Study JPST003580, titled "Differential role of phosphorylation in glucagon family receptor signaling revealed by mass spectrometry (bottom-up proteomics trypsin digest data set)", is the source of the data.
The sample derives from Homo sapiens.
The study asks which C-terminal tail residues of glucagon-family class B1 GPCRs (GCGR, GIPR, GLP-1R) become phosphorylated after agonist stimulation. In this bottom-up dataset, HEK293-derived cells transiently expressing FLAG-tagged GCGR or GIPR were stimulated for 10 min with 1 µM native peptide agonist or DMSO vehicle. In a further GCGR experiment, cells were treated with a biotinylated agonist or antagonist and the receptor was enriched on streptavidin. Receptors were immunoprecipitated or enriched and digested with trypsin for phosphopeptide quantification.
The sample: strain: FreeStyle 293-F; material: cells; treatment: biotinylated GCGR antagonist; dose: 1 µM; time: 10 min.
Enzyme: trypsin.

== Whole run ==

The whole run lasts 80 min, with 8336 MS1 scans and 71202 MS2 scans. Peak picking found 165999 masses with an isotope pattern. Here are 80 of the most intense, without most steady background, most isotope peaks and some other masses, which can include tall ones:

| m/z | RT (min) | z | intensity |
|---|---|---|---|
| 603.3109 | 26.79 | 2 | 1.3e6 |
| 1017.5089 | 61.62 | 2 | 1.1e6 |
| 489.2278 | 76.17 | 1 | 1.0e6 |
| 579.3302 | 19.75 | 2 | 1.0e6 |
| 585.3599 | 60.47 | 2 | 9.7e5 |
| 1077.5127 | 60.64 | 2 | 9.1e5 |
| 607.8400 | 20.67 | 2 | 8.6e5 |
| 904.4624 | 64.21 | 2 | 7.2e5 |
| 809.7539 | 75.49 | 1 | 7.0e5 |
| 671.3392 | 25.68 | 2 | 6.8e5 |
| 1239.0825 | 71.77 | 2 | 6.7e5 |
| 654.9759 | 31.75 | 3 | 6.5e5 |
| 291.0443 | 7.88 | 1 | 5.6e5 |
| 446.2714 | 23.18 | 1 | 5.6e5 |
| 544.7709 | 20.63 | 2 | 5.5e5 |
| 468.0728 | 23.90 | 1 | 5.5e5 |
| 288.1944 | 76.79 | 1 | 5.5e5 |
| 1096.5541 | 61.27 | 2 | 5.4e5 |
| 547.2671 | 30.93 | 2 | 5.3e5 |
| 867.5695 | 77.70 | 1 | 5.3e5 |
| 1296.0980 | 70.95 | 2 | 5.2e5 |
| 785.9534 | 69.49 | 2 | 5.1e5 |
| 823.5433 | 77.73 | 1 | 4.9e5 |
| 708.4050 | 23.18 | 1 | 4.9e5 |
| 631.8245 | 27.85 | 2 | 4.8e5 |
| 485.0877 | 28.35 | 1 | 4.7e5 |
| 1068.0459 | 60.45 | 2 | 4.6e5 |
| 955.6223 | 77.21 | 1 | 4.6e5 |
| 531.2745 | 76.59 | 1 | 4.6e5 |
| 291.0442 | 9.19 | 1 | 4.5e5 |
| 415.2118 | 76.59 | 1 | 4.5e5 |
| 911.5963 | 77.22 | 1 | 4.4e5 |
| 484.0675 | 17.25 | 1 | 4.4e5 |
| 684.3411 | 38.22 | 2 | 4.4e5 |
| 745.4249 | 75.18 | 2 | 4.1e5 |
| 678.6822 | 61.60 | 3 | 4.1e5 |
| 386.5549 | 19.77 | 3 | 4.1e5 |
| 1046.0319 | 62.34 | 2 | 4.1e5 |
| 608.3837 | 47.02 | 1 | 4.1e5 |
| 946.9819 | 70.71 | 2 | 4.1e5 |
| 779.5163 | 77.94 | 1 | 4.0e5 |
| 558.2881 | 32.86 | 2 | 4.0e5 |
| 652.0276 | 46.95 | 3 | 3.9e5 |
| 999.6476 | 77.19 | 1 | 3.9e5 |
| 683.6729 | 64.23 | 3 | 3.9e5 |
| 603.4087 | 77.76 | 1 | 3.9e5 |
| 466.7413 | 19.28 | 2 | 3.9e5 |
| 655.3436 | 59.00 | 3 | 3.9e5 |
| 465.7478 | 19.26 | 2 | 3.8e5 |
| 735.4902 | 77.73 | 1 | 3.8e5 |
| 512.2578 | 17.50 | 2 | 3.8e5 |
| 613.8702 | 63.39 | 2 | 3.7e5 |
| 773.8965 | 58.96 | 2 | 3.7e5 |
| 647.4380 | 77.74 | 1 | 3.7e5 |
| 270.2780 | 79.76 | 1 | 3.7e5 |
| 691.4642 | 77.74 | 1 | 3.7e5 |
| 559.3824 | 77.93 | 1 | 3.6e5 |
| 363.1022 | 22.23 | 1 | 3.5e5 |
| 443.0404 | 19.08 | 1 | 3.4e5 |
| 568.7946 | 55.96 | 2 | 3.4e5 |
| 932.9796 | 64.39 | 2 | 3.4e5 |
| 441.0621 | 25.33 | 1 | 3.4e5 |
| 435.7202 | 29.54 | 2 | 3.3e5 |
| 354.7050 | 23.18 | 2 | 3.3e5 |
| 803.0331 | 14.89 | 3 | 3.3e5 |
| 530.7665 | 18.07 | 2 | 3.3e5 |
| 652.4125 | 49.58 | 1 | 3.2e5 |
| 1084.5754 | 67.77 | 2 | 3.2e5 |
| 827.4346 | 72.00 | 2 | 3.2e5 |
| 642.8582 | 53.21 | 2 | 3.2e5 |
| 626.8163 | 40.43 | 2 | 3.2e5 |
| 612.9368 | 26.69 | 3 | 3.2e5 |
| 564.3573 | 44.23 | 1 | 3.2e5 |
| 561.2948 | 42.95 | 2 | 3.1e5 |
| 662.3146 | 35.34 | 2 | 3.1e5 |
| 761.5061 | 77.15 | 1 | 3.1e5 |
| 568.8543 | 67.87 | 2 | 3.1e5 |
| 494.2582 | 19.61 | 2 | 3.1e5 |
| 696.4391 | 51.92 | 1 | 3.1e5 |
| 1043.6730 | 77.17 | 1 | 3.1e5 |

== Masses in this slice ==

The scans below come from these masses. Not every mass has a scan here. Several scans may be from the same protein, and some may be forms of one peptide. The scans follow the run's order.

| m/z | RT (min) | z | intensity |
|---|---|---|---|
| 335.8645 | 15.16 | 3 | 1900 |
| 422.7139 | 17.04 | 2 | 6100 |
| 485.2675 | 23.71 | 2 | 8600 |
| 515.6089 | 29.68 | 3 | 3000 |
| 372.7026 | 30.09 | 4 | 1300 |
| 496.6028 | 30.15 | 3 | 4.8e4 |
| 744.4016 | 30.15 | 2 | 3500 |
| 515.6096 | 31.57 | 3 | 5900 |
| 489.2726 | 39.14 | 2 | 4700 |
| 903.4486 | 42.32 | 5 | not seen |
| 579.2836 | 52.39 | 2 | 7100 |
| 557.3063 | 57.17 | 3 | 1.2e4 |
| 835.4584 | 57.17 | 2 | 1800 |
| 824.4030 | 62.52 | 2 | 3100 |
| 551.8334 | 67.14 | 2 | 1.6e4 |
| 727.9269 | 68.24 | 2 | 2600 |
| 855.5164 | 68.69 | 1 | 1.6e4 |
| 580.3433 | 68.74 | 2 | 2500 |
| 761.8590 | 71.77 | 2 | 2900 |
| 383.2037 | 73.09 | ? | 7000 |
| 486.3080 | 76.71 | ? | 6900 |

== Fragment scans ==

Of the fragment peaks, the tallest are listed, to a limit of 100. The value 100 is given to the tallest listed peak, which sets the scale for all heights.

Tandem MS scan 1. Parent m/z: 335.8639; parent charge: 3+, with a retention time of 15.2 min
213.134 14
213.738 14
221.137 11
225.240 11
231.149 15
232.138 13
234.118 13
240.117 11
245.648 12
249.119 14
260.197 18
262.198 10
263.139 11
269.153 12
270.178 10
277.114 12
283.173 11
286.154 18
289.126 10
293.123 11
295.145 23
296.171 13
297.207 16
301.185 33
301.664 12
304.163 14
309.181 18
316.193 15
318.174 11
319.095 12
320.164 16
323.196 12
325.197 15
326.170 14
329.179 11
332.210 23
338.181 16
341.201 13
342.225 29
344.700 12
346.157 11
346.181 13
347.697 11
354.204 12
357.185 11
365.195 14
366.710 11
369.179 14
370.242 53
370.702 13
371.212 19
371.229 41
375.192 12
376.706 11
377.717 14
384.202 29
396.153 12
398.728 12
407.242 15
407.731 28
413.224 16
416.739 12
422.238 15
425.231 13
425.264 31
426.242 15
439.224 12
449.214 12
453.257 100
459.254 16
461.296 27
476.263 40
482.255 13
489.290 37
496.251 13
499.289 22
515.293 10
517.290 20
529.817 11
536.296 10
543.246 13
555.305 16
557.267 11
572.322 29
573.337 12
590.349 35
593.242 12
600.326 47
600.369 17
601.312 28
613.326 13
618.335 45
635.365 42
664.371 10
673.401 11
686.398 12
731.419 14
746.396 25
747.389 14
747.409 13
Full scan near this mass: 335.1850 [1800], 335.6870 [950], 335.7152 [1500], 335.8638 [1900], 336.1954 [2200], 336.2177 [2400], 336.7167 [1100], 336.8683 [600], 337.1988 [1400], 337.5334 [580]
ID: none found

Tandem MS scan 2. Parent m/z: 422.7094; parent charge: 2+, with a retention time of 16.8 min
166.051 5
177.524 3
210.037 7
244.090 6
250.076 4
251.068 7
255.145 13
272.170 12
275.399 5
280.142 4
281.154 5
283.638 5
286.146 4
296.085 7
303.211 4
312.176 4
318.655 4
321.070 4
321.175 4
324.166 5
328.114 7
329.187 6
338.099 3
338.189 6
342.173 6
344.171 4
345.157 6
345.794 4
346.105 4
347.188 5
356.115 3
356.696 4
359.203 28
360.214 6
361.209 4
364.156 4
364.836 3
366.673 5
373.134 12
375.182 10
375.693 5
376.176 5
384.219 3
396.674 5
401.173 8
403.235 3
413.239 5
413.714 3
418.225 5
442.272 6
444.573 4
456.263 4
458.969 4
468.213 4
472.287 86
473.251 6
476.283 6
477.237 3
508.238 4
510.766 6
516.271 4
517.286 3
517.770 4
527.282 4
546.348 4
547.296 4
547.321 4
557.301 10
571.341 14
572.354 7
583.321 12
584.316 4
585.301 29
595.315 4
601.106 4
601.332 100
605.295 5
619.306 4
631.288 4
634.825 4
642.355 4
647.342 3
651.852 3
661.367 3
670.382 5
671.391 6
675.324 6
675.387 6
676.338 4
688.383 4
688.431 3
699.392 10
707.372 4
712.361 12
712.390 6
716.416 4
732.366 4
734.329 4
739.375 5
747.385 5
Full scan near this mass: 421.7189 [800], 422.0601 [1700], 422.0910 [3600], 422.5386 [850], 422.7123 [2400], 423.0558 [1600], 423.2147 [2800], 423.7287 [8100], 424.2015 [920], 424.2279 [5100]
ID: DQELSPR [0.95]
Matched peaks: 272.170: y2 | 359.203: y3 | 472.287: y4 | 601.332: y5 | 244.090: b2 | 373.134: b3 | 255.145: y2-NH3 | 342.173: y3-NH3 | 583.321: y5-H2O | 712.361: y6-NH3 | 468.213: b4-H2O

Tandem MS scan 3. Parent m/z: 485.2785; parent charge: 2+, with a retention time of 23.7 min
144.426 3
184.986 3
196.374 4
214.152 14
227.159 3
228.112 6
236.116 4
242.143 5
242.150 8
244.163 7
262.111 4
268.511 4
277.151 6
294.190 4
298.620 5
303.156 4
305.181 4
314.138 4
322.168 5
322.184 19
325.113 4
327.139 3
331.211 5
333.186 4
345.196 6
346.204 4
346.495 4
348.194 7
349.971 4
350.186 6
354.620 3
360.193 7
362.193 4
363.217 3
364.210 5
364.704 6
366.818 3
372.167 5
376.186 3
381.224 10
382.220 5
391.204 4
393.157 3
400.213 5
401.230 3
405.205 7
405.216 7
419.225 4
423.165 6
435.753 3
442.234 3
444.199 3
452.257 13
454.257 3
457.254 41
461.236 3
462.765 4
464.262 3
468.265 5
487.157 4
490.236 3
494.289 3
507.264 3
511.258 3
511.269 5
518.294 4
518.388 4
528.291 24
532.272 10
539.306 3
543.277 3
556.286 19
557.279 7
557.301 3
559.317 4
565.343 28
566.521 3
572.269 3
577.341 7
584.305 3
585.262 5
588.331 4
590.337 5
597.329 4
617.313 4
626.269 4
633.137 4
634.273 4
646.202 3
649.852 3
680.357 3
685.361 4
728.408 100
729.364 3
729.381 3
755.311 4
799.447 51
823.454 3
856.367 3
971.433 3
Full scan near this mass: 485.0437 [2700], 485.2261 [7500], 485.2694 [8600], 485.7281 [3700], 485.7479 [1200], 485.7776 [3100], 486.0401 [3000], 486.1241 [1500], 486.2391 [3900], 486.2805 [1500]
ID: (cam)-LAYIAHPK [0.80]
Matched peaks: 244.163: y2 | 381.224: y3 | 452.257: y4 | 565.343: y5 | 728.408: y6 | 364.704: y6++ | 799.447: y7 | 242.150: b2 | 405.216: b3 | 518.294: b4 | 823.454: b7 | 214.152: a2 | 322.184: internal-IAH | 348.194: internal-AYI | 419.225: internal-AYIA

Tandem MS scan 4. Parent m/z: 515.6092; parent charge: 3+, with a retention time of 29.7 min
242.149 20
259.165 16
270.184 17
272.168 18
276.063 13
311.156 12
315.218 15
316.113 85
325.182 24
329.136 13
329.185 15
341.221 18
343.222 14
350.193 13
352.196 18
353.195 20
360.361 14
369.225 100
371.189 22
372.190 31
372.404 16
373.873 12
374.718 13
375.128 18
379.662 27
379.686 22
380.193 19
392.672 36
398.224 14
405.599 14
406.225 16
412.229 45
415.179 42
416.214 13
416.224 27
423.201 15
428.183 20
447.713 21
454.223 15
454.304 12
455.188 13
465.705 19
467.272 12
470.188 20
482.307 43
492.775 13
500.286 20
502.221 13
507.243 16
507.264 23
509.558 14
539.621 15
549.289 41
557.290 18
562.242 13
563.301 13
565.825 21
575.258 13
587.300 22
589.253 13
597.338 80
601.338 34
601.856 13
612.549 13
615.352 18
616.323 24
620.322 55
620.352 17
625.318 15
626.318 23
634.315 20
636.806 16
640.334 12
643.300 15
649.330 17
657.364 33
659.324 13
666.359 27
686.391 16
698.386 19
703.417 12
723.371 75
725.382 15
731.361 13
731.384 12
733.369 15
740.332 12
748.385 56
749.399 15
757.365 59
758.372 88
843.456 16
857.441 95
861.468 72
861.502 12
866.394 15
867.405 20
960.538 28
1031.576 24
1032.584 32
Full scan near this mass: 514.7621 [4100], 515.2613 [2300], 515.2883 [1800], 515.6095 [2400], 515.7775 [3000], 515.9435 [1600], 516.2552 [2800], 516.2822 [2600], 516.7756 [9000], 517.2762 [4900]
ID: VDEAVAVLQAHH(cam)AK [0.70]
Matched peaks: 412.229: y3 | 549.289: y4 | 620.322: y5 | 748.385: y6 | 861.468: y7 | 960.538: y8 | 1031.576: y9 | 565.825: y10++ | 601.338: y11++ | 723.371: y13++ | 415.179: b4 | 731.361: y6-NH3 | 242.149: internal-AVA | 270.184: internal-VAV | 316.113: internal-DEA

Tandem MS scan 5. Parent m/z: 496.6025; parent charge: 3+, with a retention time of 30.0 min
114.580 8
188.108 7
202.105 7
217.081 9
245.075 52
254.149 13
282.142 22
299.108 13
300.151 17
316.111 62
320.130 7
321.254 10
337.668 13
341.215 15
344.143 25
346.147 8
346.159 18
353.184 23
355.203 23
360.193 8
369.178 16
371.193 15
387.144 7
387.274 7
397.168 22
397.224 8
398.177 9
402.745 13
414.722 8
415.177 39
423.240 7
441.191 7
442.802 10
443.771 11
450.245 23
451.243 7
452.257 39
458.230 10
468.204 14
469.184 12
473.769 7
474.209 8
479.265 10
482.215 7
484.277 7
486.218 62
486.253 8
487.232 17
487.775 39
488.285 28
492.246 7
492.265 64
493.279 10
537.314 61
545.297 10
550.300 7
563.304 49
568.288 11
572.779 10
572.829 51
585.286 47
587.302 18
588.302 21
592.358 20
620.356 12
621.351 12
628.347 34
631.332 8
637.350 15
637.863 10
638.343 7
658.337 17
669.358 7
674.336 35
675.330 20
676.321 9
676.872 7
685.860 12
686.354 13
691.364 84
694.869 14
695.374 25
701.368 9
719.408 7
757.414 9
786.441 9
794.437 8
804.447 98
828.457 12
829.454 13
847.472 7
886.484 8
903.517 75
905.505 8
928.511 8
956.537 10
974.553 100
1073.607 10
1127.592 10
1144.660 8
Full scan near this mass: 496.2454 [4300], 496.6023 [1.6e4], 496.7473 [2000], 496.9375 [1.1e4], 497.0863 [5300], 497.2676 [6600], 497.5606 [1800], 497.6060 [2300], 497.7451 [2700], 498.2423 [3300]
ID: VDEAVAVLQAHHAK [0.99]
Matched peaks: 355.203: y3 | 492.265: y4 | 563.304: y5 | 691.364: y6 | 804.447: y7 | 903.517: y8 | 452.257: y8++ | 974.553: y9 | 487.775: y9++ | 1073.607: y10 | 537.314: y10++ | 1144.660: y11 | 572.829: y11++ | 637.350: y12++ | 694.869: y13++ | 344.143: b3 | 415.177: b4 | 585.286: b6 | 674.336: y6-NH3 | 337.668: y6-NH3++ | 886.484: y8-NH3 | 479.265: y9-NH3++ | 628.347: y12-H2O++ | 685.860: y13-H2O++ | 686.354: y13-NH3++ | 397.168: b4-H2O | 217.081: internal-DE-CO | 245.075: internal-DE | 316.111: internal-DEA | 341.215: internal-VLQ | 346.159: internal-AHH | 371.193: internal-EAVA | 450.245: internal-LQAH

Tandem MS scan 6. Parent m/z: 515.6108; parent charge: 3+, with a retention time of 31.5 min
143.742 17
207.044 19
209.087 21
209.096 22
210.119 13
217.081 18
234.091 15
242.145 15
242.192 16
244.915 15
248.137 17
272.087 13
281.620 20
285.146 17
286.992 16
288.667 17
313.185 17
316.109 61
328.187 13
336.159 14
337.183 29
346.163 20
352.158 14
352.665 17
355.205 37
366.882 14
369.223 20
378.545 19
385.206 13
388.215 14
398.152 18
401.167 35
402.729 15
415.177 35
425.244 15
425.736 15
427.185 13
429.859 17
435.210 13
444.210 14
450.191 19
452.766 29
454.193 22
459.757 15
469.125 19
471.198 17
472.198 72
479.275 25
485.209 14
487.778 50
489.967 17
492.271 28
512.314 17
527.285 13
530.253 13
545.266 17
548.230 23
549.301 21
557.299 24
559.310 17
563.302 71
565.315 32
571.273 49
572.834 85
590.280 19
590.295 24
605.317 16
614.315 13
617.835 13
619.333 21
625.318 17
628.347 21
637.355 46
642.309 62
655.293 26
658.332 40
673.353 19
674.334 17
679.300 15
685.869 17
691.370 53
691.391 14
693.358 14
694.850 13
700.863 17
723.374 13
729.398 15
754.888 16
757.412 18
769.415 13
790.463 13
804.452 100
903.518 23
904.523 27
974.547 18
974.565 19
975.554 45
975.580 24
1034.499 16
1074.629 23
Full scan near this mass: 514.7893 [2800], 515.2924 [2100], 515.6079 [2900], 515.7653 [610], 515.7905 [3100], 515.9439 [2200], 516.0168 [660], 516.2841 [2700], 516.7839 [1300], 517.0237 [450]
Against scan 5, this peptide measures about 57.02 Da heavier. The peaks in common include that scan's y5, y6, y7, y8, y9, y9++, y11++ and y12++. Moved by the same mass: that scan's b3 to 401.167, b4 to 472.198, b6 to 642.309.
ID: (cam)-VDEAVAVLQAHHAK [0.65] or VD(cam)EAVAVLQAHHAK [0.10]
The site of the modification is ambiguous.
Matched peaks for the leading candidate: 355.205: y3 | 492.271: y4 | 563.302: y5 | 691.370: y6 | 804.452: y7 | 402.729: y7++ | 903.518: y8 | 974.547: y9 | 487.778: y9++ | 572.834: y11++ | 637.355: y12++ | 401.167: b3 | 472.198: b4 | 571.273: b5 | 642.309: b6 | 674.334: y6-NH3 | 479.275: y9-NH3++ | 628.347: y12-H2O++ | 685.869: y13-H2O++ | 454.193: b4-H2O | 723.374: b7-H2O | 444.210: a4 | 614.315: a6 | 313.185: internal-LQA | 346.163: internal-AHH | 904.523: y8 13C

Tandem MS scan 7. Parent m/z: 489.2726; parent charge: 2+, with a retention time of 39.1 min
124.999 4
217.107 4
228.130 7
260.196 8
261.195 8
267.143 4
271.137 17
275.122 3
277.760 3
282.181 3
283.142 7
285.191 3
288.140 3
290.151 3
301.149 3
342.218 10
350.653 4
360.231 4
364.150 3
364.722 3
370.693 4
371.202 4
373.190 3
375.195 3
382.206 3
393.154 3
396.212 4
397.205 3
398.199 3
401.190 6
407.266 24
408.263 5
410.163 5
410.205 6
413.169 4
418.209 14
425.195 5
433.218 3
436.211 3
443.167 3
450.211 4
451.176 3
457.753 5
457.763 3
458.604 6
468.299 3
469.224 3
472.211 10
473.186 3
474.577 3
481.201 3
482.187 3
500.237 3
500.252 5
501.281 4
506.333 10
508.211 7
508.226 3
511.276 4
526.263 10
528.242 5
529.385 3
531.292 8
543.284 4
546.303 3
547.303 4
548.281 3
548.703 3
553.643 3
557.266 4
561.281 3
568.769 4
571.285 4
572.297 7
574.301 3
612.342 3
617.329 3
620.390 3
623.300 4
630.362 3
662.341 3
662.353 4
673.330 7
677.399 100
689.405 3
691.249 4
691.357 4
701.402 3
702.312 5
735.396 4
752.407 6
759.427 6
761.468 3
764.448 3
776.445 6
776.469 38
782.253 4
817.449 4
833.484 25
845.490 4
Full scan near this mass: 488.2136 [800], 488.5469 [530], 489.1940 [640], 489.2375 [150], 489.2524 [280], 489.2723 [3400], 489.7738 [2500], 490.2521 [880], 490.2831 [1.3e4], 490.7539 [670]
ID: (cam)-SGVGNVFIK [0.75]
Matched peaks: 260.196: y2 | 407.266: y3 | 506.333: y4 | 677.399: y6 | 776.469: y7 | 833.484: y8 | 301.149: b3 | 472.211: b5 | 571.285: b6 | 759.427: y7-NH3 | 283.142: b3-H2O | 543.284: a6 | 271.137: internal-VGN | 418.209: internal-GNVF

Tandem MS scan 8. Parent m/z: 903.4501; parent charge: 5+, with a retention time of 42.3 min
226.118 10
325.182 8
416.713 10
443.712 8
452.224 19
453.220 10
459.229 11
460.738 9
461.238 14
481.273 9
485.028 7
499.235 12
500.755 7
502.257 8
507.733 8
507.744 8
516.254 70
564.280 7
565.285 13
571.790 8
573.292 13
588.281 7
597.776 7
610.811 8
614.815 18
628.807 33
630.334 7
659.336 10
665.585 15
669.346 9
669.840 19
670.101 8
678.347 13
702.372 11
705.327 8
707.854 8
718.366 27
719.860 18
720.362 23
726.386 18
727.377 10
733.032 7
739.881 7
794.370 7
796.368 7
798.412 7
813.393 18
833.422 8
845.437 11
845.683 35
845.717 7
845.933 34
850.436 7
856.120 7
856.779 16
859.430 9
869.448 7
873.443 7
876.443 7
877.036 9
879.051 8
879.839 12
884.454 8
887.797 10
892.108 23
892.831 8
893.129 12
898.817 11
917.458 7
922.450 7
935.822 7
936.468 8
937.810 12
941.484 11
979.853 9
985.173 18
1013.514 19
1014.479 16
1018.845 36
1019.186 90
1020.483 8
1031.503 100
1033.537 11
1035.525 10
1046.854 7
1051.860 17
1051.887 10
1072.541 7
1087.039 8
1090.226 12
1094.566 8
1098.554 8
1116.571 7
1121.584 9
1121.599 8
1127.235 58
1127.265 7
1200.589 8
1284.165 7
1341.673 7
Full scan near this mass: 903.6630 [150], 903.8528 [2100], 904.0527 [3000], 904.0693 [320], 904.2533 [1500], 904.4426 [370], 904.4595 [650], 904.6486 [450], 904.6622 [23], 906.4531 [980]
ID: unknown

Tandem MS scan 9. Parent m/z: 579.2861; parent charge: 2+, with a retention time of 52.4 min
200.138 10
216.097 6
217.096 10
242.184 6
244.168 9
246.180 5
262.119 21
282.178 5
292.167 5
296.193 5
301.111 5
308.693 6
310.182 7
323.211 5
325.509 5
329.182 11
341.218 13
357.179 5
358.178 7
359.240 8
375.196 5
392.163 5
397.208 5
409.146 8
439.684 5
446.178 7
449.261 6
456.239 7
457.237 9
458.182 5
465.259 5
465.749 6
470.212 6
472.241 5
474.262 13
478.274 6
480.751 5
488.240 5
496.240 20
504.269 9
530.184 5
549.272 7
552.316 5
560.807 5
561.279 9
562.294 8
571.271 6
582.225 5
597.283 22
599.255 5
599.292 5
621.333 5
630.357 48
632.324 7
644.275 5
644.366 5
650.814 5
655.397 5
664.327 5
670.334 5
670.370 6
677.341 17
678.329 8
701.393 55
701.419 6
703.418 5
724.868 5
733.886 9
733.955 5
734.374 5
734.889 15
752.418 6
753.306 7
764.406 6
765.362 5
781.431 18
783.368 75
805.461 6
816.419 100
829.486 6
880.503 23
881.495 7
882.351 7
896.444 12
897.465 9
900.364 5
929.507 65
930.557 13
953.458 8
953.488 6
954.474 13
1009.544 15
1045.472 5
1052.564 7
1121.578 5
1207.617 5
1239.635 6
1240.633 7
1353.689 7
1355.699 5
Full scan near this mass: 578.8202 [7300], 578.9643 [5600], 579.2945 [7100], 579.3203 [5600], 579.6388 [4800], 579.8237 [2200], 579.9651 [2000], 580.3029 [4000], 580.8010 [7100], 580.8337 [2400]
ID: (cam)-FGIWTGEYK [0.85]
Matched peaks: 310.182: y2 | 496.240: y4 | 597.283: y5 | 783.368: y6 | 896.444: y7 | 953.458: y8 | 262.119: b2 | 375.196: b3 | 561.279: b4 | 765.362: y6-H2O

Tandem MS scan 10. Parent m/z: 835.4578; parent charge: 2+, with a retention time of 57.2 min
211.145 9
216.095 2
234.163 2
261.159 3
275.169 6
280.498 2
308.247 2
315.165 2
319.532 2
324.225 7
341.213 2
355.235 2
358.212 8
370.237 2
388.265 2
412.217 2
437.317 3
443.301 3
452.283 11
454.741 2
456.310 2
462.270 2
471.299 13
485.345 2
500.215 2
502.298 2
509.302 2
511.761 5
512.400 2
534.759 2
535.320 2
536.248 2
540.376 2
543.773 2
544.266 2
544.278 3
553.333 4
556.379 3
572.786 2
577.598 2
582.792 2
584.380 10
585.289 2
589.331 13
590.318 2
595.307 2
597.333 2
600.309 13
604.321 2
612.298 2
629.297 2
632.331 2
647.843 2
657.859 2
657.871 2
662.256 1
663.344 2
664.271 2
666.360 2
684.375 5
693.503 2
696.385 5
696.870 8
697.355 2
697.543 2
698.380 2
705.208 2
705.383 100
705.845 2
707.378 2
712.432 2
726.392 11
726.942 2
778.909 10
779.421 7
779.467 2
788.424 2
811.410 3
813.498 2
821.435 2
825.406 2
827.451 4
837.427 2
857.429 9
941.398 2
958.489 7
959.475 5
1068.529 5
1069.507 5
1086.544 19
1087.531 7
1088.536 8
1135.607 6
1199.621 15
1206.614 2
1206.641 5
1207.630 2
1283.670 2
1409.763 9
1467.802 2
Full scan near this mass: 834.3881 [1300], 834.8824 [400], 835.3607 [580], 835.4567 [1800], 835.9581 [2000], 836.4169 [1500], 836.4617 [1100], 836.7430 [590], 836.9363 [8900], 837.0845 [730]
ID: LFPLIQTMHSNLAGK [0.99]
Matched peaks: 275.169: y3 | 502.298: y5 | 589.331: y6 | 726.392: y7 | 857.429: y8 | 958.489: y9 | 1086.544: y10 | 543.773: y10++ | 1199.621: y11 | 600.309: y11++ | 1409.763: y13 | 705.383: y13++ | 778.909: y14++ | 261.159: b2 | 358.212: b3 | 471.299: b4 | 584.380: b5 | 712.432: b6 | 813.498: b7 | 698.380: b12++ | 1068.529: y10-H2O | 1069.507: y10-NH3 | 534.759: y10-H2O++ | 647.843: y12-H2O++ | 696.385: y13-H2O++ | 696.870: y13-NH3++ | 443.301: a4 | 211.145: internal-PL | 315.165: internal-SNL | 355.235: internal-LIQ | 553.333: internal-PLIQT | 684.375: internal-PLIQTM

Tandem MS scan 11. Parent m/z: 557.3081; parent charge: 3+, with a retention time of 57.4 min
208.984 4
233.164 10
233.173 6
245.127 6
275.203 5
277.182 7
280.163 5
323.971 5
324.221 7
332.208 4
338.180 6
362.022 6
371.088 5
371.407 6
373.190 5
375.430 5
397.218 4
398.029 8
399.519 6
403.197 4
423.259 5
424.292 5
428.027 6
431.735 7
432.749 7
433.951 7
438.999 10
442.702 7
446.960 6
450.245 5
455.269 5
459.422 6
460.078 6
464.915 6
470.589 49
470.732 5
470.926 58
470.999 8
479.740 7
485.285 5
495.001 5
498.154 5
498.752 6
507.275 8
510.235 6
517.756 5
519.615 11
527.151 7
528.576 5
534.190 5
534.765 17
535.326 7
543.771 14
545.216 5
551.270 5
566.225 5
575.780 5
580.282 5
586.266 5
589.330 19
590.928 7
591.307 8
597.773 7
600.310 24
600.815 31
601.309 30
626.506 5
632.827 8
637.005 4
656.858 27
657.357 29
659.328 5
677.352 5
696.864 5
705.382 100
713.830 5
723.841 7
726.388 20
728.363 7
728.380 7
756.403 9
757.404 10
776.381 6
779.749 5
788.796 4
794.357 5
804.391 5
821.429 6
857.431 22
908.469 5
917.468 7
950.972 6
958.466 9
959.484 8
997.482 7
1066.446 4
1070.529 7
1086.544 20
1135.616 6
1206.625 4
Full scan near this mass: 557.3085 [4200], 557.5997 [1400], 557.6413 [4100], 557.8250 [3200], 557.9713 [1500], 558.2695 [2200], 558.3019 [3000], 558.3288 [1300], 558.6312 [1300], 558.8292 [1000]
The same neutral mass as scan 10, in a different charge state and at about the same time. The peaks in common include that scan's y6, y7, y8, y10, y10++, y11++ and y13++.
ID: LFPLIQTMHSNLAGK [0.99]
Matched peaks: 589.330: y6 | 726.388: y7 | 857.431: y8 | 958.466: y9 | 479.740: y9++ | 1086.544: y10 | 543.771: y10++ | 600.310: y11++ | 656.858: y12++ | 705.382: y13++ | 470.589: y13+++ | 519.615: y14+++ | 470.732: y9-H2O++ | 534.765: y10-H2O++ | 591.307: y11-H2O++ | 696.864: y13-NH3++ | 632.827: b11-H2O++ | 233.164: a2 | 470.926: y13+++ 13C | 600.815: y11++ 13C | 657.357: y12++ 13C

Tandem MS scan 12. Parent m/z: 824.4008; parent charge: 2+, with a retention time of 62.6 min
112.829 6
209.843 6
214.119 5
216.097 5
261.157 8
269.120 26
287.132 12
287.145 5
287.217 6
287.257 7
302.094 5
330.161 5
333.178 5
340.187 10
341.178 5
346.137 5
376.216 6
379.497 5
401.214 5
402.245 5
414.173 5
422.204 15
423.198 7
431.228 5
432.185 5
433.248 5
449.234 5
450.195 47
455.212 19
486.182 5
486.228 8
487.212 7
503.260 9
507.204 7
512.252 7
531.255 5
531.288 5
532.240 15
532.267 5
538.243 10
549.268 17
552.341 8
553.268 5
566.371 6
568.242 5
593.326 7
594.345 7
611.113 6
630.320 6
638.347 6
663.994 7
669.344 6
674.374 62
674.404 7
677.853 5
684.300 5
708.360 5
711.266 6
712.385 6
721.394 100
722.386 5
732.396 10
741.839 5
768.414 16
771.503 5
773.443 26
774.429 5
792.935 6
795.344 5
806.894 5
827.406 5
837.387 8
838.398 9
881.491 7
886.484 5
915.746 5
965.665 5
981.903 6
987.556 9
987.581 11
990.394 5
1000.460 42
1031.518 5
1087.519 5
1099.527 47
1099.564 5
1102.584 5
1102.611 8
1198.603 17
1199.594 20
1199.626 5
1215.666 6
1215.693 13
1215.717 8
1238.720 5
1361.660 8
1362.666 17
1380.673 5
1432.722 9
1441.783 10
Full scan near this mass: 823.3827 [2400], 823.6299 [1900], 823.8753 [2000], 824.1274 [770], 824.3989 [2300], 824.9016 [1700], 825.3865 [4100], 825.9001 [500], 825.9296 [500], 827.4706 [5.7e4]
ID: (cam)-GTAYVVYEDIFDAK [0.45]
Matched peaks: 333.178: y3 | 593.326: y5 | 708.360: y6 | 837.387: y7 | 1000.460: y8 | 1099.527: y9 | 1198.603: y10 | 1361.660: y11 | 1432.722: y12 | 216.097: b2 | 287.132: b3 | 450.195: b4 | 549.268: b5 | 269.120: b3-H2O | 432.185: b4-H2O | 531.255: b5-H2O | 630.320: b6-H2O | 422.204: a4 | 507.204: internal-VYED

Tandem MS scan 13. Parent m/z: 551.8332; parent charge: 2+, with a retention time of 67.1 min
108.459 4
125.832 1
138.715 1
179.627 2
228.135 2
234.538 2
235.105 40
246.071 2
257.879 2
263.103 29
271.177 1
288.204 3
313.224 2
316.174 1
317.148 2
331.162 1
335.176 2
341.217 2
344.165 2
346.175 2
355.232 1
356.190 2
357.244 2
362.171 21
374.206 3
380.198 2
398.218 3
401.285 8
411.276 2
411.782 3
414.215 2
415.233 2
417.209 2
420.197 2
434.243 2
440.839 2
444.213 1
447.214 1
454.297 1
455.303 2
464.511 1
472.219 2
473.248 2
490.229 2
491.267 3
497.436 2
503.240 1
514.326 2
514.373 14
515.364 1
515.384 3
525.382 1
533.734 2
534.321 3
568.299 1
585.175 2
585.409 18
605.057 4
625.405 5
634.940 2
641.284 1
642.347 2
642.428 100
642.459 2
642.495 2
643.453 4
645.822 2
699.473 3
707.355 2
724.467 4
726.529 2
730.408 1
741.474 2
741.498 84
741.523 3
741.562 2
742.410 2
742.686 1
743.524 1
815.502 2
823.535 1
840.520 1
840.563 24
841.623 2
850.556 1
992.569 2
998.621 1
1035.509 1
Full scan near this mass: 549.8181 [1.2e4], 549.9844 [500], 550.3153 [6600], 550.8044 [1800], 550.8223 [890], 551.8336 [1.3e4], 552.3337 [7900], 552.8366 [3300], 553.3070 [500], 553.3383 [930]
ID: DFVVGALILR [0.99]
Matched peaks: 288.204: y2 | 401.285: y3 | 514.373: y4 | 585.409: y5 | 642.428: y6 | 741.498: y7 | 840.563: y8 | 263.103: b2 | 362.171: b3 | 271.177: y2-NH3 | 625.405: y6-NH3 | 724.467: y7-NH3 | 823.535: y8-NH3 | 344.165: b3-H2O | 235.105: a2 | 228.135: internal-VGA | 341.217: internal-VGAL | 355.232: internal-GALI

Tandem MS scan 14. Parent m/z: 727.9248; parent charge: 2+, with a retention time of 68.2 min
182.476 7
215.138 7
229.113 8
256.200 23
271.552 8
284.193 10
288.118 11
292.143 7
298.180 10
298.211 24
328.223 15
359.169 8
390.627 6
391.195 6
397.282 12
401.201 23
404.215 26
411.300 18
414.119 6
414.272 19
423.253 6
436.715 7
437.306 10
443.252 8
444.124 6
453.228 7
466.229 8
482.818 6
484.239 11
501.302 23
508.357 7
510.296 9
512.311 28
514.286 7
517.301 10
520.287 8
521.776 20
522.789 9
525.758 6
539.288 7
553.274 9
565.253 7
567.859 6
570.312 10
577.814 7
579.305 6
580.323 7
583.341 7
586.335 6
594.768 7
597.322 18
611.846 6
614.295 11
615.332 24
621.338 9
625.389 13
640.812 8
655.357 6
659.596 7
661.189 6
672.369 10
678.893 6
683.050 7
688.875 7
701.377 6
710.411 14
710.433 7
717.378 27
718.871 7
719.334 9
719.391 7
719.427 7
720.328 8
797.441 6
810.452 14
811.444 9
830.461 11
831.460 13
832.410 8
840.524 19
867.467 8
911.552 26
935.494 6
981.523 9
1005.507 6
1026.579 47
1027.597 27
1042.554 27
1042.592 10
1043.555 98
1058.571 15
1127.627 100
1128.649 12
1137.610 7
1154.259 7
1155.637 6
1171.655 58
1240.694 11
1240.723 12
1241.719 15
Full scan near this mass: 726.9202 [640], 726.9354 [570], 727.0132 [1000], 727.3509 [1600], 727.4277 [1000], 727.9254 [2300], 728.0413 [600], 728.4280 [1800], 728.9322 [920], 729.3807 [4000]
ID: TLLTDALPLLEQK [0.99]
Matched peaks: 404.215: y3 | 517.301: y4 | 840.524: y7 | 911.552: y8 | 1026.579: y9 | 1127.627: y10 | 1240.723: y11 | 215.138: b2 | 328.223: b3 | 615.332: b6 | 611.846: y11-H2O++ | 597.322: b6-H2O | 710.411: b7-H2O | 288.118: internal-TDA | 401.201: internal-LTDA | 443.252: internal-LLTD | 1241.719: y11 13C

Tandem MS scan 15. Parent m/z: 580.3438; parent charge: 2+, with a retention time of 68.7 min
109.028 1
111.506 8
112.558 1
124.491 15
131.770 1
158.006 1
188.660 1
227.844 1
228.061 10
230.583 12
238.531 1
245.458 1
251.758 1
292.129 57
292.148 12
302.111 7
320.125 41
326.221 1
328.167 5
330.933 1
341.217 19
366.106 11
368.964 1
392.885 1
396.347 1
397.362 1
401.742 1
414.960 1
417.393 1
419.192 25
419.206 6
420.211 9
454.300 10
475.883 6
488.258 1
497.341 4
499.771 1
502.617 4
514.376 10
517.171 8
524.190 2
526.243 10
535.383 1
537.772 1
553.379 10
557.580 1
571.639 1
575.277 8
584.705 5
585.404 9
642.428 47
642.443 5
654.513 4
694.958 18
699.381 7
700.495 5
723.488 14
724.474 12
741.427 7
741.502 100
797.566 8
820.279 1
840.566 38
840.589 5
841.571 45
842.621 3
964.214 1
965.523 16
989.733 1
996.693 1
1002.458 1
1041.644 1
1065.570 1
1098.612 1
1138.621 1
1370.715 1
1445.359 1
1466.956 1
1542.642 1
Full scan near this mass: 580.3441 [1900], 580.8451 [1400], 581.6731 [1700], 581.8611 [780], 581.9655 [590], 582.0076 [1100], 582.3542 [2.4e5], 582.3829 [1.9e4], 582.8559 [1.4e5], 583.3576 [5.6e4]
Against scan 13, the neutral mass is about 57.02 Da heavier. The peaks in common include that scan's y4, y5, y6, y7 and y8. Shifted by that mass: that scan's b2 to 320.125, b3 to 419.192.
ID: (cam)-DFVVGALILR [0.65] or D(cam)FVVGALILR [0.05]
The site of the modification is ambiguous.
Matched peaks for the leading candidate: 514.376: y4 | 585.404: y5 | 642.428: y6 | 741.502: y7 | 840.566: y8 | 320.125: b2 | 419.192: b3 | 575.277: b5 | 497.341: y4-NH3 | 724.474: y7-NH3 | 302.111: b2-H2O | 292.129: a2 | 341.217: internal-VGAL

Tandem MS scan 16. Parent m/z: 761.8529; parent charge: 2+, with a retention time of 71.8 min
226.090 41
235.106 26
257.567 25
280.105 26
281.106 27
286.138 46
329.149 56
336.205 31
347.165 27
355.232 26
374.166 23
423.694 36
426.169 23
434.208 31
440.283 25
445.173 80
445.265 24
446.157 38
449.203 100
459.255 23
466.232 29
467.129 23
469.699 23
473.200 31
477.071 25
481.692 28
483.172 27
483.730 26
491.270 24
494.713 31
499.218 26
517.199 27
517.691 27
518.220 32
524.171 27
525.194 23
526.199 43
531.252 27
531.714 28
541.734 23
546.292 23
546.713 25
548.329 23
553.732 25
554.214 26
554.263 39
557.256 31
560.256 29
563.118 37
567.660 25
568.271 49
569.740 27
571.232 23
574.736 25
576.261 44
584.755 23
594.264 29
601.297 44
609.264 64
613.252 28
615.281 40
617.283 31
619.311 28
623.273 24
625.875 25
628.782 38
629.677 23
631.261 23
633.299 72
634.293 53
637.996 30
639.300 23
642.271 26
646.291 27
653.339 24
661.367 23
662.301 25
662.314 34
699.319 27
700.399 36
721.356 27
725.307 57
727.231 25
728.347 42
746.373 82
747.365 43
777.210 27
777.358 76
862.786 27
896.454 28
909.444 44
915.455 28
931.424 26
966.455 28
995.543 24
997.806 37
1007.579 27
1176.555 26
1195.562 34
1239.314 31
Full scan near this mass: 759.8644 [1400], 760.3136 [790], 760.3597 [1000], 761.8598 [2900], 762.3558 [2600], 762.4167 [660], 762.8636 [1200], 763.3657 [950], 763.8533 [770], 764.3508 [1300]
ID: YDPSIGIYGLDFY [0.98]
Matched peaks: 329.149: y2 | 557.256: y4 | 777.358: y6 | 576.261: b5 | 633.299: b6 | 746.373: b7 | 909.444: b8 | 966.455: b9 | 426.169: y3-H2O | 445.173: b4-H2O | 615.281: b6-H2O | 728.347: b7-H2O | 1176.555: b11-H2O

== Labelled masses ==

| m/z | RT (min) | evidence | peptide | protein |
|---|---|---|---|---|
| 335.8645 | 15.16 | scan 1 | unassigned | - |
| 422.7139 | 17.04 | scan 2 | DQELSPR | NDUFB6 |
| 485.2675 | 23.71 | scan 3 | (cam)-LAYIAHPK (uncertain) | RPL29, if the peptide is right |
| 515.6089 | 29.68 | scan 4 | VDEAVAVLQAHH(cam)AK (uncertain) | PABPC4, if the peptide is right |
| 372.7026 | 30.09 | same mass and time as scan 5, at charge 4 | VDEAVAVLQAHHAK | PABPC4 |
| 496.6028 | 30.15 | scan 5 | VDEAVAVLQAHHAK | PABPC4 |
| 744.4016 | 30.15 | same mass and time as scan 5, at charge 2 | VDEAVAVLQAHHAK | PABPC4 |
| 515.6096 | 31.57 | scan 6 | (cam)-VDEAVAVLQAHHAK (uncertain) | PABPC4, if the peptide is right |
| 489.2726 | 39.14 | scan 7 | (cam)-SGVGNVFIK (uncertain) | PABPC4 (or a close relative), if the peptide is right |
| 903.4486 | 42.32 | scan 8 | unassigned | - |
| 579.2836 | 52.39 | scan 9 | (cam)-FGIWTGEYK | ZCCHC3 |
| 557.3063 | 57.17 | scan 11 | LFPLIQTMHSNLAGK | PABPC4 |
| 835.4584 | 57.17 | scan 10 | LFPLIQTMHSNLAGK | PABPC4 |
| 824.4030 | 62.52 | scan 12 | (cam)-GTAYVVYEDIFDAK (only a guess) | SF3B6, if the peptide is right |
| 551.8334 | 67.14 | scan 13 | DFVVGALILR | ZCCHC3 |
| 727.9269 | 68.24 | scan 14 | TLLTDALPLLEQK | NUP85 |
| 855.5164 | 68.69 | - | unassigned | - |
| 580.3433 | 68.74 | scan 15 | (cam)-DFVVGALILR (uncertain) | ZCCHC3, if the peptide is right |
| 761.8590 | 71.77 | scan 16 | YDPSIGIYGLDFY | RPL11 |
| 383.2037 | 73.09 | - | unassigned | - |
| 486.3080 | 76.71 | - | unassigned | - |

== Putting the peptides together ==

- Scans 5, 10 and 11: 2 peptides of Polyadenylate-binding protein 4 (PABPC4, Q13310). These scans cover residues 575-589 and 616-629 of its 644 residues. Scans 4, 6 and 7 may belong here too.
- Scans 9 and 13: 2 peptides of Zinc finger CCHC domain-containing protein 3 (ZCCHC3, Q9NUD5). These scans cover residues 182-191 and 290-298 of its 403 residues. Scan 15 may belong here too.